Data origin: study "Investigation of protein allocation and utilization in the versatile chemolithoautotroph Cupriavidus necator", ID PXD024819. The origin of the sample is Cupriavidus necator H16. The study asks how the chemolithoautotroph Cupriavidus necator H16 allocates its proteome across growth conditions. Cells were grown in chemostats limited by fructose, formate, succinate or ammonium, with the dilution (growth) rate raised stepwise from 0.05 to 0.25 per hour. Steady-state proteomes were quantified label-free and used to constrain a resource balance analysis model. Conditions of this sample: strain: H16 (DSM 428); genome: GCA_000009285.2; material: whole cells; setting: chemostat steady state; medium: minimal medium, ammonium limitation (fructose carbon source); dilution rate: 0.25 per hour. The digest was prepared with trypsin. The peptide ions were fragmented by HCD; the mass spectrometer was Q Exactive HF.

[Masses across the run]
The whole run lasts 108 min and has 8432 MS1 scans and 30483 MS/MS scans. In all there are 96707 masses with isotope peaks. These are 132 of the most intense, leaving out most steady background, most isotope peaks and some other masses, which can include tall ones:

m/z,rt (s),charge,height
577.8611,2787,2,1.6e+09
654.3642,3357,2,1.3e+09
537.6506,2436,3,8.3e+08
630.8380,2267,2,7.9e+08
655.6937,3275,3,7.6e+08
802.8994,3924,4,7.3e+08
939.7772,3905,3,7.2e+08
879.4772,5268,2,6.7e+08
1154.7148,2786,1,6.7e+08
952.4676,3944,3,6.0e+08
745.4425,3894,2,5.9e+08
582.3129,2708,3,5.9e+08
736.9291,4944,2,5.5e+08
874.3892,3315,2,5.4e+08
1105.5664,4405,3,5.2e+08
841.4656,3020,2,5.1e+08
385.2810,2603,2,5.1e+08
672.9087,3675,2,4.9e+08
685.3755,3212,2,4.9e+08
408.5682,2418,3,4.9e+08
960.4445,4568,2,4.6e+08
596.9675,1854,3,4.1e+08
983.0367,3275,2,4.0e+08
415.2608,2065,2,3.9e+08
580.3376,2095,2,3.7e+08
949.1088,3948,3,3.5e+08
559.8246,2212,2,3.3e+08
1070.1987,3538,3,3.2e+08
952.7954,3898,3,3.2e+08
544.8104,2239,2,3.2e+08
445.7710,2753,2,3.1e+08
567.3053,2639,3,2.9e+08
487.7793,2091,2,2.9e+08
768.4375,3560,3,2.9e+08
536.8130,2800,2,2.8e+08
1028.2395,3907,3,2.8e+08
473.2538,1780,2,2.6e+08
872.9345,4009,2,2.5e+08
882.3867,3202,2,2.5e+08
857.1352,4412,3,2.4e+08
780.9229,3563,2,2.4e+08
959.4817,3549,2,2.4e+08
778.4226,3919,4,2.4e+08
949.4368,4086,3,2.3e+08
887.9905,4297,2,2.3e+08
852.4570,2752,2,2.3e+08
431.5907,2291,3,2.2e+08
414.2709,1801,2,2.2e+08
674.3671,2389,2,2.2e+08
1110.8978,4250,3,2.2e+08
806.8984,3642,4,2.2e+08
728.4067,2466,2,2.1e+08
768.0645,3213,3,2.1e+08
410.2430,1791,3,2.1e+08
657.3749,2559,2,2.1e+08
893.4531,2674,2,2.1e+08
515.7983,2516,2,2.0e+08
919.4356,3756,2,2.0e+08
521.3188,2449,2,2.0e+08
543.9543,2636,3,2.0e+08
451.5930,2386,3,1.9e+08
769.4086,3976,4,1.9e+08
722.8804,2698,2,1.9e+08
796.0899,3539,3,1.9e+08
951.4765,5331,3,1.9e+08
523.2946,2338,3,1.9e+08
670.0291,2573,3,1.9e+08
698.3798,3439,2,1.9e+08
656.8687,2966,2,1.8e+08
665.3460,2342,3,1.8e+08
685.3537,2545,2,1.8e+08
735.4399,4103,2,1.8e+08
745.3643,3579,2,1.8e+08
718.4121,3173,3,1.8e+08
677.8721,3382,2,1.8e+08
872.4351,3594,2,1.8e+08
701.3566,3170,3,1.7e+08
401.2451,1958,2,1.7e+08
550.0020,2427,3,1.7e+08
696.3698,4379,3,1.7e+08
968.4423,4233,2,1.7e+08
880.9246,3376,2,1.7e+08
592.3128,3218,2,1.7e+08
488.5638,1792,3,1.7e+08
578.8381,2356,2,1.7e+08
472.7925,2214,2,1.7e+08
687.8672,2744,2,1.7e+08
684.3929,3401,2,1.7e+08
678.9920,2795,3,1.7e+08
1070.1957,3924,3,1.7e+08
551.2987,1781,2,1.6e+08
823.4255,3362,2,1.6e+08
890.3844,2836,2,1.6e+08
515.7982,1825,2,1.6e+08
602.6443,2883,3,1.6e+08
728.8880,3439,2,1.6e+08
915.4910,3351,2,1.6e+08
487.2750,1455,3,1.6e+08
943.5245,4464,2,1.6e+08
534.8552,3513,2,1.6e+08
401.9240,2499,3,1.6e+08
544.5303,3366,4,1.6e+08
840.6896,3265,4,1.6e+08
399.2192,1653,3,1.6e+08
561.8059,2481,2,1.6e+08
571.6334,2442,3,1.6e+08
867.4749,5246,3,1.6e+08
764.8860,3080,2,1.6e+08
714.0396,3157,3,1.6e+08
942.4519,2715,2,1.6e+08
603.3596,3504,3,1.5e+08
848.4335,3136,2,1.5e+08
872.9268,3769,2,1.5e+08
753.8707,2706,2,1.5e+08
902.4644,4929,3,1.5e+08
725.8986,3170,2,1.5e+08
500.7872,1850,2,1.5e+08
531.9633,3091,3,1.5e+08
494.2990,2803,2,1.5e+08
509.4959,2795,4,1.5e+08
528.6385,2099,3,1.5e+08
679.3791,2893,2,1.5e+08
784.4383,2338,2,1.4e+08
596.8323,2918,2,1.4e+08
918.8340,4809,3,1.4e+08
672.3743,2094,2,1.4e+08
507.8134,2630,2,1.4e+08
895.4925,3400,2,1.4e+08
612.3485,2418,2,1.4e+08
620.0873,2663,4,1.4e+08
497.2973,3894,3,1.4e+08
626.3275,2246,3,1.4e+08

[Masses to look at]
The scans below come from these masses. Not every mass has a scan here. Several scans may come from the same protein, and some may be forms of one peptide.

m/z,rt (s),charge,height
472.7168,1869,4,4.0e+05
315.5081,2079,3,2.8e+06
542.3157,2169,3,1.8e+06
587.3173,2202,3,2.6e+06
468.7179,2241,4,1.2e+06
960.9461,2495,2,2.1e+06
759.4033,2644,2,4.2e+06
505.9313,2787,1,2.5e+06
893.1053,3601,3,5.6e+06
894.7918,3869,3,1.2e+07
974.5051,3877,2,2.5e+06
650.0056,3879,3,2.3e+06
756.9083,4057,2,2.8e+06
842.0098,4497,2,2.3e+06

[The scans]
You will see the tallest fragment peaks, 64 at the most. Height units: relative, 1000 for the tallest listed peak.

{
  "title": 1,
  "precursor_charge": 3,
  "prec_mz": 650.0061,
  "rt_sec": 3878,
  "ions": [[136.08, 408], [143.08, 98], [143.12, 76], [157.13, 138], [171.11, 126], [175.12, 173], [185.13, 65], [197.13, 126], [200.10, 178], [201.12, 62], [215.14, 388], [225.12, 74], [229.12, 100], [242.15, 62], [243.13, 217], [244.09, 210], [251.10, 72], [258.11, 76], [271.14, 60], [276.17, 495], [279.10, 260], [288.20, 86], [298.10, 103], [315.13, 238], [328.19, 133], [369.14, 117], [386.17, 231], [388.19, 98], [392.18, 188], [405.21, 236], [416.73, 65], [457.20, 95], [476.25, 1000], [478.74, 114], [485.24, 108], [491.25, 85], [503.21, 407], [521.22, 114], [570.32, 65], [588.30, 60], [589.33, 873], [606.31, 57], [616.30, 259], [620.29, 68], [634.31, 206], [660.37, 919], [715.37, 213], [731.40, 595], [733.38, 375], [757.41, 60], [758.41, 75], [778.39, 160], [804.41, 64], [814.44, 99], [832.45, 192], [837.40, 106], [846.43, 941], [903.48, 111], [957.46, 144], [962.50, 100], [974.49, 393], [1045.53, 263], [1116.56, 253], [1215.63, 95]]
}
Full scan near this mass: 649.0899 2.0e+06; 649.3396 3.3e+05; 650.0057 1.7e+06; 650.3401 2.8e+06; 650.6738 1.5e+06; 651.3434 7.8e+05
Suggested sequence: ELYDLVVAAQDAAIAETR
Assignment confidence: firm
Protein: Xaa-Pro aminopeptidase (pepQ, Q0KEB5)
Fragment matches: 136.08 [immonium Y], 143.08 [internal-AA], 143.12 [internal-VA-CO], 157.13 [internal-AI-CO], 171.11 [internal-VA], 175.12 [y1], 185.13 [internal-AI], 200.10 [internal-AQ], 201.12 [internal-DL-CO], 215.14 [a2], 225.12 [b2-H2O], 229.12 [internal-DL], 242.15 [internal-VAA], 243.13 [b2], 244.09 [internal-QD], 251.10 [internal-YD-CO], 258.11 [internal-DAA], 271.14 [internal-AAQ], 276.17 [y2], 279.10 [internal-YD], 315.13 [internal-AQD], 328.19 [internal-DLV], 386.17 [internal-AAQD], 388.19 [b3-H2O], 392.18 [internal-LYD], 405.21 [y3], 476.25 [y4], 478.74 [y9-H2O^2], 491.25 [internal-YDLV], 503.21 [b4-H2O], 521.22 [b4], 589.33 [y5], 606.31 [a5], 616.30 [b5-H2O], 634.31 [b5], 660.37 [y6], 715.37 [b6-H2O], 731.40 [y7], 733.38 [b6], 814.44 [b7-H2O], 832.45 [b7], 846.43 [y8], 903.48 [b8], 957.46 [y9-NH3], 974.49 [y9], 1045.53 [y10], 1116.56 [y11], 1215.63 [y12]

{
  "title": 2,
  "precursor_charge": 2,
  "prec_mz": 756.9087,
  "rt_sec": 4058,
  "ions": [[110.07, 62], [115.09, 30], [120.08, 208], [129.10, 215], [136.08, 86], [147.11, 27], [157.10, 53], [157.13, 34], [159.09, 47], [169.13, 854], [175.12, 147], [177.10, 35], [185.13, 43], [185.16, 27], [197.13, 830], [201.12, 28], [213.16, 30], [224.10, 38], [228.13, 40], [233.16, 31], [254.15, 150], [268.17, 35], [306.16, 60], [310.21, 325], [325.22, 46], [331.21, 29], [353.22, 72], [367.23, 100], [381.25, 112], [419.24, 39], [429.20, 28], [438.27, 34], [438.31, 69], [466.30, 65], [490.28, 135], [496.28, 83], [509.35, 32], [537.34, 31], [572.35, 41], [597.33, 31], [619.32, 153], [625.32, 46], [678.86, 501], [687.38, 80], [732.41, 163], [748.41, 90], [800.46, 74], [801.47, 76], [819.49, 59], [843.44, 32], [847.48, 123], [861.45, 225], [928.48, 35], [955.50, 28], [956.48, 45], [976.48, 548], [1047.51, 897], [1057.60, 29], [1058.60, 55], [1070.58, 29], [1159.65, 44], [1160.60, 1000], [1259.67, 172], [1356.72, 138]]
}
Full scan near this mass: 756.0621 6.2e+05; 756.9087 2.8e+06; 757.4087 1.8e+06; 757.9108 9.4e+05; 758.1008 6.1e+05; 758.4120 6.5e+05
Suggested sequence: GVPVLADEIEALMR
Assignment confidence: firm
Protein: Xaa-Pro aminopeptidase (pepQ, Q0KEB5)
Fragment matches: 129.10 [a2], 157.10 [b2], 157.13 [internal-LA-CO], 169.13 [internal-VP-CO], 175.12 [y1], 185.13 [internal-LA], 185.16 [internal-VL-CO], 197.13 [internal-VP], 213.16 [internal-VL], 254.15 [b3], 306.16 [y2], 310.21 [internal-PVL], 325.22 [a4], 353.22 [b4], 381.25 [internal-PVLA], 419.24 [y3], 429.20 [internal-LADE], 438.31 [a5], 466.30 [b5], 490.28 [y4], 496.28 [internal-PVLAD], 509.35 [a6], 537.34 [b6], 619.32 [y5], 625.32 [internal-PVLADE], 678.86 [y12^2], 732.41 [y6], 843.44 [y7-H2O], 861.45 [y7], 976.48 [y8], 1047.51 [y9], 1160.60 [y10], 1259.67 [y11], 1356.72 [y12]

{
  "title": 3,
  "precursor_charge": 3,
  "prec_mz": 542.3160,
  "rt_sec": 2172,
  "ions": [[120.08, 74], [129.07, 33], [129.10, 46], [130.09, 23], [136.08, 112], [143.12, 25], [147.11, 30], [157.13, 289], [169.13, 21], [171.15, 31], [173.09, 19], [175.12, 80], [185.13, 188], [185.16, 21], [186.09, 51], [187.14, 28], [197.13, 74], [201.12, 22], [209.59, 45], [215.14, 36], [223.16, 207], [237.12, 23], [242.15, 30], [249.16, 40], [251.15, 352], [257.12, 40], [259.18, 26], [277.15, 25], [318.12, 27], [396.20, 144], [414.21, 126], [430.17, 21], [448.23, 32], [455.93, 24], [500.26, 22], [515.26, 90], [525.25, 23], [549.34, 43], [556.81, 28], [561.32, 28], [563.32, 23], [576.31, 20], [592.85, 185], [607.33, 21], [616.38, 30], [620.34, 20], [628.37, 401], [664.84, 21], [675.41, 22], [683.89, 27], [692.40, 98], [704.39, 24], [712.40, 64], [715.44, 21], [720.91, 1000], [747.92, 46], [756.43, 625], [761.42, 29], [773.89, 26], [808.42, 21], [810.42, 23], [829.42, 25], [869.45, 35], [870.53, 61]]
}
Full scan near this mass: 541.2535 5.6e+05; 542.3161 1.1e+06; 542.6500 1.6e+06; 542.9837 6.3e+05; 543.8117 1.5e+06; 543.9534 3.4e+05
Suggested sequence: LAGQASARPVLLIC(cam)R
Assignment confidence: firm
Protein: Rhodanese-related sulfurtransferase (pspE1, Q0KFC0)
Fragment matches: 129.07 [internal-AG], 157.13 [a2], 169.13 [internal-PV-CO], 175.12 [y1], 185.13 [b2], 186.09 [internal-GQ], 197.13 [internal-PV], 242.15 [b3], 257.12 [internal-AGQ], 318.12 [y2-NH3], 448.23 [y3], 549.34 [y9^2], 561.32 [y4], 592.85 [y10^2], 628.37 [y11^2], 683.89 [y12-NH3^2], 692.40 [y12^2], 712.40 [y13-NH3^2], 720.91 [y13^2], 747.92 [y14-NH3^2], 756.43 [y14^2], 870.53 [y7]

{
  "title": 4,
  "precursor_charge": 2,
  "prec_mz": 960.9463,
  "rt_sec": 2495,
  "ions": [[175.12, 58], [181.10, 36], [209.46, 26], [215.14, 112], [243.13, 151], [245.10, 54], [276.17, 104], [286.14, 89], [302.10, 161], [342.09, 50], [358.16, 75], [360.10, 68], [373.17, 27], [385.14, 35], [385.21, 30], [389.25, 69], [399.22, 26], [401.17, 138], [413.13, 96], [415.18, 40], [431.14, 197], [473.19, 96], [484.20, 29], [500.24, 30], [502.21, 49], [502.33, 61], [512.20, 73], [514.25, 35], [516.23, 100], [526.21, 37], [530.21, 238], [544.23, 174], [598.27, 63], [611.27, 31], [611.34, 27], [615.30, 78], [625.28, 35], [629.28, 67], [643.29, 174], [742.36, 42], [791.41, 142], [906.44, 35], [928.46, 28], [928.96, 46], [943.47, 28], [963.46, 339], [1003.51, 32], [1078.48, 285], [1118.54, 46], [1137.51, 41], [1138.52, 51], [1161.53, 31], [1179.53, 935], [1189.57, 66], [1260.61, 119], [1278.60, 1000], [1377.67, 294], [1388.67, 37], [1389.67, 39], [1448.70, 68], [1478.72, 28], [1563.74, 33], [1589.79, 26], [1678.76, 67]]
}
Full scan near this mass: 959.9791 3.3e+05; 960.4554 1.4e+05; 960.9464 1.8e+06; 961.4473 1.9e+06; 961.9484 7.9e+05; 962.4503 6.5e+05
Suggested sequence: IEDDAVVTDGDC(cam)ELITR
Assignment confidence: firm
Protein: Xaa-Pro aminopeptidase (pepQ, Q0KEB5)
Fragment matches: 175.12 [y1], 215.14 [a2], 243.13 [b2], 276.17 [y2], 286.14 [internal-DAV], 302.10 [internal-DDA], 342.09 [internal-EDD-H2O], 358.16 [b3], 360.10 [internal-EDD], 373.17 [internal-VTDG], 385.21 [internal-DAVV], 389.25 [y3], 401.17 [internal-DDAV], 431.14 [internal-EDDA], 473.19 [b4], 502.33 [y4], 516.23 [a5], 526.21 [b5-H2O], 544.23 [b5], 615.30 [a6], 625.28 [b6-H2O], 643.29 [b6], 742.36 [b7], 791.41 [y6], 906.44 [y7], 963.46 [y8], 1078.48 [y9], 1161.53 [y10-H2O], 1179.53 [y10], 1278.60 [y11], 1377.67 [y12], 1448.70 [y13], 1563.74 [y14], 1678.76 [y15]

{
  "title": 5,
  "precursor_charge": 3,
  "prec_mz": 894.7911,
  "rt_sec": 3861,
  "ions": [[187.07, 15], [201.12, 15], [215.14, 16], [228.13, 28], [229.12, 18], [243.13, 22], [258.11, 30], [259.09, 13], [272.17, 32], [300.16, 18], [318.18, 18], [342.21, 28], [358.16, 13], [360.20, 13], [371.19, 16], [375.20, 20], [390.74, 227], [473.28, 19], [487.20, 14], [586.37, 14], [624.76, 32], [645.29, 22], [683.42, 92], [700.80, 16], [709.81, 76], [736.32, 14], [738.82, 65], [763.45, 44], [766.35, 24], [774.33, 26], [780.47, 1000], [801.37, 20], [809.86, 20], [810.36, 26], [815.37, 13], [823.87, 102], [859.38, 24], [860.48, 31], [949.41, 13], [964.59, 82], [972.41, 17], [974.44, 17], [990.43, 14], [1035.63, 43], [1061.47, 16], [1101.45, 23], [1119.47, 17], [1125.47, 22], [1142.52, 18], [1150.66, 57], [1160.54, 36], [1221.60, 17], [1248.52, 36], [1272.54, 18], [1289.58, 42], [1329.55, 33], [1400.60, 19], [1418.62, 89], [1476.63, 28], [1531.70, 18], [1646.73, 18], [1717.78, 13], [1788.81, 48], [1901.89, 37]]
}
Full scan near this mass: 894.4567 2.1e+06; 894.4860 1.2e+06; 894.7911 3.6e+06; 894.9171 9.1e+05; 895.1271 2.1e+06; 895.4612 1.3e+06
Suggested sequence: AVFGFDEAHSVEEIDAALPPLLANR isolated at M+1
Assignment confidence: firm
Protein: Xaa-Pro aminopeptidase (pepQ, Q0KEB5)
Fragment matches: 187.07 [internal-DA], 201.12 [internal-VE-CO], 215.14 [internal-EI-CO], 229.12 [internal-VE], 243.13 [internal-EI], 258.11 [internal-DAA], 259.09 [internal-EE], 300.16 [internal-IDA], 318.18 [b3], 342.21 [y6^2], 358.16 [internal-VEE], 360.20 [y3], 371.19 [internal-IDAA], 375.20 [b4], 390.74 [y7^2], 473.28 [y4], 487.20 [internal-EEID], 586.37 [y5], 645.29 [b12^2], 683.42 [y6], 700.80 [b13-H2O^2], 709.81 [b13^2], 763.45 [y7-NH3], 780.47 [y7], 823.87 [b15^2], 859.38 [b16^2], 964.59 [y9], 974.44 [b9], 1035.63 [y10], 1061.47 [b10], 1142.52 [b11-H2O], 1150.66 [y11], 1160.54 [b11], 1289.58 [b12], 1400.60 [b13-H2O], 1418.62 [b13], 1531.70 [b14], 1646.73 [b15], 1717.78 [b16], 1788.81 [b17], 1901.89 [b18]

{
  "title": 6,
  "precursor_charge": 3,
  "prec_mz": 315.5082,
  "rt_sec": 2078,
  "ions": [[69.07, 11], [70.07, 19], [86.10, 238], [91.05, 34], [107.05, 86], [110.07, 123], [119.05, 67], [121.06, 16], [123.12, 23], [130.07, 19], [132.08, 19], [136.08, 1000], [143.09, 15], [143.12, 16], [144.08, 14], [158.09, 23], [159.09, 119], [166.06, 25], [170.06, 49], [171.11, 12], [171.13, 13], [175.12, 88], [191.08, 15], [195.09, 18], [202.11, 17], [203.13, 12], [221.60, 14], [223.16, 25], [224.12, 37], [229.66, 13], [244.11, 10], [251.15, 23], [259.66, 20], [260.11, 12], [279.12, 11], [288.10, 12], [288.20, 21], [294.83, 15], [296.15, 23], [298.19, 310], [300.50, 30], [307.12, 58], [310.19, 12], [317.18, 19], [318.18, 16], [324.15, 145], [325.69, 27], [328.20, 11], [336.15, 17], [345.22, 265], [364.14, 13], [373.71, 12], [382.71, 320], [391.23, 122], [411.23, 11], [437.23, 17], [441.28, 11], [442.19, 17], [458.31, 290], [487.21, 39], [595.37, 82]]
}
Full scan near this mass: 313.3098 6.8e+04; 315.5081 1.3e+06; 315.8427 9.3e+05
Suggested sequence: YWHIGIR
Assignment confidence: firm
Protein: Xaa-Pro aminopeptidase (pepQ, Q0KEB5)
Fragment matches: 86.10 [immonium L/I], 110.07 [immonium H], 136.08 [immonium Y], 143.12 [internal-IG-CO], 158.09 [y1-NH3], 159.09 [immonium W], 171.11 [internal-IG], 175.12 [y1], 223.16 [internal-HI-CO], 229.66 [y4^2], 244.11 [b3^2], 251.15 [internal-HI], 288.20 [y2], 296.15 [internal-WH-CO], 298.19 [y5^2], 324.15 [internal-WH], 328.20 [y3-NH3], 345.22 [y3], 382.71 [y6-NH3^2], 391.23 [y6^2], 437.23 [internal-WHI], 441.28 [y4-NH3], 458.31 [y4], 487.21 [b3], 595.37 [y5]

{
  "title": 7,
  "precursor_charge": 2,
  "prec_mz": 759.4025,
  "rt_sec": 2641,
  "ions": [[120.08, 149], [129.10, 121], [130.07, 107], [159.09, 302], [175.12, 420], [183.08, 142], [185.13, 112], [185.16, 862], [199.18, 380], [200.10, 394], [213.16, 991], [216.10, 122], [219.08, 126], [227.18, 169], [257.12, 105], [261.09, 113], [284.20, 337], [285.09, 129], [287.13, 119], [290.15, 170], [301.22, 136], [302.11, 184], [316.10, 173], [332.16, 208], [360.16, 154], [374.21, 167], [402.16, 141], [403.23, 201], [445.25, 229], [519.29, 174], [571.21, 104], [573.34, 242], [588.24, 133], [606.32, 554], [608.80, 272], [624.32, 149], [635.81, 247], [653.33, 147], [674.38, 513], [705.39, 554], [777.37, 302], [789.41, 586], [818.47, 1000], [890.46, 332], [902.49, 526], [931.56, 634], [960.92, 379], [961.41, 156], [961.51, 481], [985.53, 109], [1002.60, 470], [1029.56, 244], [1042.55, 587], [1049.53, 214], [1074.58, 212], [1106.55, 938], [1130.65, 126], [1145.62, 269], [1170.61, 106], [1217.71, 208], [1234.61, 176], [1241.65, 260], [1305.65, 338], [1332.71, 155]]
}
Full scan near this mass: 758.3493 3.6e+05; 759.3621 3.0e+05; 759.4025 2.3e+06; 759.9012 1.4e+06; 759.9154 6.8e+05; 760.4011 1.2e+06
Suggested sequence: VLAQGM(ox)LDTGLLDR
Assignment confidence: firm
Protein: Xaa-Pro aminopeptidase (pepQ, Q0KEB5)
Fragment matches: 175.12 [y1], 185.16 [a2], 213.16 [b2], 257.12 [internal-AQG], 284.20 [b3], 290.15 [y2], 403.23 [y3], 573.34 [y5], 608.80 [y11-H2O^2], 653.33 [y12^2], 674.38 [y6], 789.41 [y7], 902.49 [y8], 985.53 [y9-CH4SO], 1042.55 [y10-CH4SO], 1049.53 [y9], 1106.55 [y10], 1170.61 [y11-CH4SO], 1234.61 [y11], 1241.65 [y12-CH4SO], 1305.65 [y12]
Likely also present: ILM(ox)ALALTQTNDAK (2+, m/z 759.91): 227.18 [b2], 374.21 [b3], 445.25 [b4], 777.37 [y7], 890.46 [y8], 1074.58 [y10], 1145.62 [y11]

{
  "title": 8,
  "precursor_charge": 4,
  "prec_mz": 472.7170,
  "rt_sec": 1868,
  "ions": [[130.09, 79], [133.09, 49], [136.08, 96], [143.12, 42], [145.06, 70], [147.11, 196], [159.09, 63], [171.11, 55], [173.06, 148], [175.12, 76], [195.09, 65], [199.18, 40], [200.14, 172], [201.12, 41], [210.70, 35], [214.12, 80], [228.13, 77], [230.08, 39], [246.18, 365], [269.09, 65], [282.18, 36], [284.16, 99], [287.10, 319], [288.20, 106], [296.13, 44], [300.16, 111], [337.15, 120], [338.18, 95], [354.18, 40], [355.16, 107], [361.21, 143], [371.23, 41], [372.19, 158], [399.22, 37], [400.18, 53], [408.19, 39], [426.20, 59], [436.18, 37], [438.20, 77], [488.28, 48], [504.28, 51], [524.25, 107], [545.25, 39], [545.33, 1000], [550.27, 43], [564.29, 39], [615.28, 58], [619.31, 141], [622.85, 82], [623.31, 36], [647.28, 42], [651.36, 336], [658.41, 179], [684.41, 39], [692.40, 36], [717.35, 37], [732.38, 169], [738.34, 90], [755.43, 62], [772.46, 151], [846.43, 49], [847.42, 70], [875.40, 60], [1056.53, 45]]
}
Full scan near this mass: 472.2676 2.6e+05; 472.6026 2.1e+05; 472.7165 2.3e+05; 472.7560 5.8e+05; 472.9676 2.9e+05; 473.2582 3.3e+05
Suggested sequence: TGHWLGM(ox)DVHDVGEYR
Assignment confidence: good
Protein: Xaa-Pro aminopeptidase (pepQ, Q0KEB5)
Fragment matches: 136.08 [immonium Y], 159.09 [immonium W], 175.12 [y1], 296.13 [b3], 338.18 [y2], 400.18 [b7^2], 438.20 [y7^2], 524.25 [y4], 545.25 [y9^2], 615.28 [y11-CH4SO^2], 623.31 [y5], 647.28 [y11^2], 738.34 [y6], 875.40 [y7]
Likely also present: VNIDTDIR (2+, m/z 473.25): 214.12 [b2], 288.20 [y2], 504.28 [y4], 619.31 [y5], 732.38 [y6], 846.43 [y7]

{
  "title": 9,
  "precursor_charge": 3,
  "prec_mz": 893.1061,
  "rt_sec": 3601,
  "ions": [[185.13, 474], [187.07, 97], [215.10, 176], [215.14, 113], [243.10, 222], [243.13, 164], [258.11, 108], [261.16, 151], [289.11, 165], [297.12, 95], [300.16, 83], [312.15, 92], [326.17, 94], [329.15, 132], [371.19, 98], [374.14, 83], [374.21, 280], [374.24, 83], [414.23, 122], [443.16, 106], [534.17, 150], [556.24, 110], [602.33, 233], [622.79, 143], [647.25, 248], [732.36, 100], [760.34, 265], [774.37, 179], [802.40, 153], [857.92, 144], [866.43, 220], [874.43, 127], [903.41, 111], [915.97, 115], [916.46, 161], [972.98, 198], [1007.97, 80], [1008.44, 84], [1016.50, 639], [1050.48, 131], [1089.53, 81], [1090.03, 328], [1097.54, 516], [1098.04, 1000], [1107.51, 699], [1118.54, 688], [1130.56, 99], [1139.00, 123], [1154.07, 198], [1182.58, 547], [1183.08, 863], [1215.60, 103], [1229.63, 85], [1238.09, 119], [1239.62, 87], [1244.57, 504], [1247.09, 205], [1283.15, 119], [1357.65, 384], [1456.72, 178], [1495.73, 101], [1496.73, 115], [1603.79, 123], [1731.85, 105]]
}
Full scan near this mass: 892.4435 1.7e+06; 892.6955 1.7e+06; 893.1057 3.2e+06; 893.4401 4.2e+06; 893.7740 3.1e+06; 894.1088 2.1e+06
Suggested sequence: ALEGAGFSNVQFVLHGFEGDLDAQR
Assignment confidence: firm
Protein: Rhodanese-related sulfurtransferase (pspE1, Q0KFC0)
Fragment matches: 185.13 [b2], 187.07 [internal-EG], 215.14 [internal-LE-CO], 243.13 [internal-LE], 258.11 [internal-EGA], 300.16 [internal-LEG], 371.19 [b4], 374.21 [y3], 602.33 [y5], 622.79 [y11^2], 774.37 [y7], 802.40 [y14^2], 857.92 [y15-NH3^2], 866.43 [y15^2], 903.41 [y8], 915.97 [y16^2], 916.46 [y16^2 isotope], 972.98 [y17^2], 1016.50 [y18^2], 1050.48 [y9], 1090.03 [y19^2], 1107.51 [y10], 1118.54 [y20^2], 1154.07 [y21^2], 1182.58 [y22^2], 1183.08 [y22^2 isotope], 1238.09 [y23-H2O^2], 1244.57 [y11], 1247.09 [y23^2], 1357.65 [y12], 1456.72 [y13], 1603.79 [y14], 1731.85 [y15]

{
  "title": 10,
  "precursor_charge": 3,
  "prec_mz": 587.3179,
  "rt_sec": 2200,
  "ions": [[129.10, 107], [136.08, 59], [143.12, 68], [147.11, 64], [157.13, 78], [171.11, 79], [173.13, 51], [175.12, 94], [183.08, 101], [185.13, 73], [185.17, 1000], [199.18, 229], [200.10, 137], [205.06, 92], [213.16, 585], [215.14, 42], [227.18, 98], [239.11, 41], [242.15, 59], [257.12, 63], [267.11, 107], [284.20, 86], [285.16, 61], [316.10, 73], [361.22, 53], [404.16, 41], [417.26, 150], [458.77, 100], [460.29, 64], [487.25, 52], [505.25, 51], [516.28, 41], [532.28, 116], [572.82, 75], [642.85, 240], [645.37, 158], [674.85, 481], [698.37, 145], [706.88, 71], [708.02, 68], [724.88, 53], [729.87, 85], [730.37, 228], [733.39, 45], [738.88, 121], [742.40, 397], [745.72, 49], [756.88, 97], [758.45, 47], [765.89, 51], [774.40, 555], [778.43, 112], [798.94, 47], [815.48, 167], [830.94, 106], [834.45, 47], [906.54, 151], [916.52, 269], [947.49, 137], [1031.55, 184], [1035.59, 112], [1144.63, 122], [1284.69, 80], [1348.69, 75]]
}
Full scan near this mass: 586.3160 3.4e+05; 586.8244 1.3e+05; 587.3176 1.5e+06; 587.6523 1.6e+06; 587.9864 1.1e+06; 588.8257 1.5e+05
Compared with scan 7, the neutral mass is about 242.14 Da heavier. Recurring here: that scan's b2 and b3. Shifted by that mass: that scan's y1 to 417.26 (y3 here), y2 to 532.28 (y4 here), y3 to 645.37 (y5 here), y5 to 815.48 (y7 here), y6 to 916.52 (y8 here).
Suggested sequence: VLAQGM(ox)LDTGLLDRNK
Assignment confidence: firm
Protein: Xaa-Pro aminopeptidase (pepQ, Q0KEB5)
Fragment matches: 129.10 [y1-H2O], 143.12 [internal-GL-CO], 147.11 [y1], 157.13 [internal-LA-CO], 171.11 [internal-GL], 185.13 [internal-LA], 185.17 [a2], 199.18 [internal-LL-CO], 200.10 [internal-AQ], 205.06 [internal-GM(ox)], 213.16 [b2], 227.18 [internal-LL], 257.12 [internal-AQG], 284.20 [b3], 404.16 [internal-AQGM(ox)], 417.26 [y3], 458.77 [y8^2], 516.28 [y9^2], 532.28 [y4], 572.82 [y10^2], 642.85 [y12-CH4SO^2], 645.37 [y5], 674.85 [y12^2], 706.88 [y13-CH4SO^2], 729.87 [y13-H2O^2], 730.37 [y13-NH3^2], 738.88 [y13^2], 742.40 [y14-CH4SO^2], 758.45 [y6], 765.89 [y14-NH3^2], 774.40 [y14^2], 798.94 [y15-CH4SO^2], 815.48 [y7], 830.94 [y15^2], 916.52 [y8], 1031.55 [y9], 1144.63 [y10], 1284.69 [y12-CH4SO], 1348.69 [y12]

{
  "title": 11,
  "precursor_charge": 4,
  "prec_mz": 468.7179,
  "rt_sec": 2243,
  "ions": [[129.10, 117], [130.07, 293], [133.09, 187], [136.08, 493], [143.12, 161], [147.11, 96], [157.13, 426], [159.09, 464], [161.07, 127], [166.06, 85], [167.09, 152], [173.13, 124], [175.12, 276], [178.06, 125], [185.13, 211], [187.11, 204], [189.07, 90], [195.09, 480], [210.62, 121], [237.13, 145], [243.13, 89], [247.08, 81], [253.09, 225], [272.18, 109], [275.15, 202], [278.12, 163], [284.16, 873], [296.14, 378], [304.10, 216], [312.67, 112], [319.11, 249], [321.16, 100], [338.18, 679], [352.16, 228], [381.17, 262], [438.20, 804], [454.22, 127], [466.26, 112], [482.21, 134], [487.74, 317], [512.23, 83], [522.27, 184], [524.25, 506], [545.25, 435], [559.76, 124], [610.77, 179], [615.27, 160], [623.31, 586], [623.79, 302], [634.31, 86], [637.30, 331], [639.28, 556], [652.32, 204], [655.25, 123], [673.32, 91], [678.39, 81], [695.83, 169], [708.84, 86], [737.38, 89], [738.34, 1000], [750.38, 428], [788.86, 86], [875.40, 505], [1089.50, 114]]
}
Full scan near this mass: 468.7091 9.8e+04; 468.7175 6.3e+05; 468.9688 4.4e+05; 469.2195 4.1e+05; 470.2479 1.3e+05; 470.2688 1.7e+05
Against scan 8, this peptide measures about 16.00 Da lighter. The peaks in common include scan 8's y1, y2, y4, y5, y6, y7, y7^2 and y9^2. Moved by the same mass, divided by the ion's charge: that scan's y11^2 to 639.28.
Suggested sequence: TGHWLGMDVHDVGEYR
Assignment confidence: firm
Protein: Xaa-Pro aminopeptidase (pepQ, Q0KEB5)
Fragment matches: 136.08 [immonium Y], 159.09 [immonium W], 161.07 [internal-GM-CO], 167.09 [internal-GH-CO], 175.12 [y1], 189.07 [internal-GM], 195.09 [internal-GH], 237.13 [internal-VH], 247.08 [internal-MD], 253.09 [internal-HD], 278.12 [b3-H2O], 296.14 [b3], 304.10 [internal-GMD], 321.16 [y2-NH3], 338.18 [y2], 352.16 [internal-DVH], 381.17 [internal-GHW], 438.20 [y7^2], 454.22 [a4], 482.21 [b4], 487.74 [y8^2], 512.23 [b14^3], 524.25 [y4], 545.25 [y9^2], 610.77 [y10^2], 623.31 [y5], 634.31 [b6-H2O], 639.28 [y11^2], 652.32 [b6], 695.83 [y12^2], 738.34 [y6], 788.86 [y13^2], 875.40 [y7], 1089.50 [y9]

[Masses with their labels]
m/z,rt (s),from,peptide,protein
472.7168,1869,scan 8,TGHWLGM(ox)DVHDVGEYR,pepQ
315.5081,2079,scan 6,YWHIGIR,pepQ
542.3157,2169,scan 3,LAGQASARPVLLIC(cam)R,pspE1
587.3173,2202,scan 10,VLAQGM(ox)LDTGLLDRNK,pepQ
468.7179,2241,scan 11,TGHWLGMDVHDVGEYR,pepQ
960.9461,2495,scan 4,IEDDAVVTDGDC(cam)ELITR,pepQ
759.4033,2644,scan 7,VLAQGM(ox)LDTGLLDR,pepQ
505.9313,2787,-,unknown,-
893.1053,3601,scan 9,ALEGAGFSNVQFVLHGFEGDLDAQR,pspE1
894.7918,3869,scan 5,AVFGFDEAHSVEEIDAALPPLLANR isolated at M+1,pepQ
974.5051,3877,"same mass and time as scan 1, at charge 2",ELYDLVVAAQDAAIAETR,pepQ
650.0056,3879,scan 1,ELYDLVVAAQDAAIAETR,pepQ
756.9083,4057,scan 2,GVPVLADEIEALMR,pepQ
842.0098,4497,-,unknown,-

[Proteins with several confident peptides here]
- Scans 1, 2, 4, 5, 6, 7, 8, 10 and 11: 8 peptides of Xaa-Pro aminopeptidase (pepQ, Q0KEB5). These scans cover residues 110-134, 298-315, 330-345, 366-381 and 420-457 of its 467 residues.
- Scans 3 and 9: 2 peptides of Rhodanese-related sulfurtransferase (pspE1, Q0KFC0). These scans cover residues 105-119 and 130-154 of its 172 residues.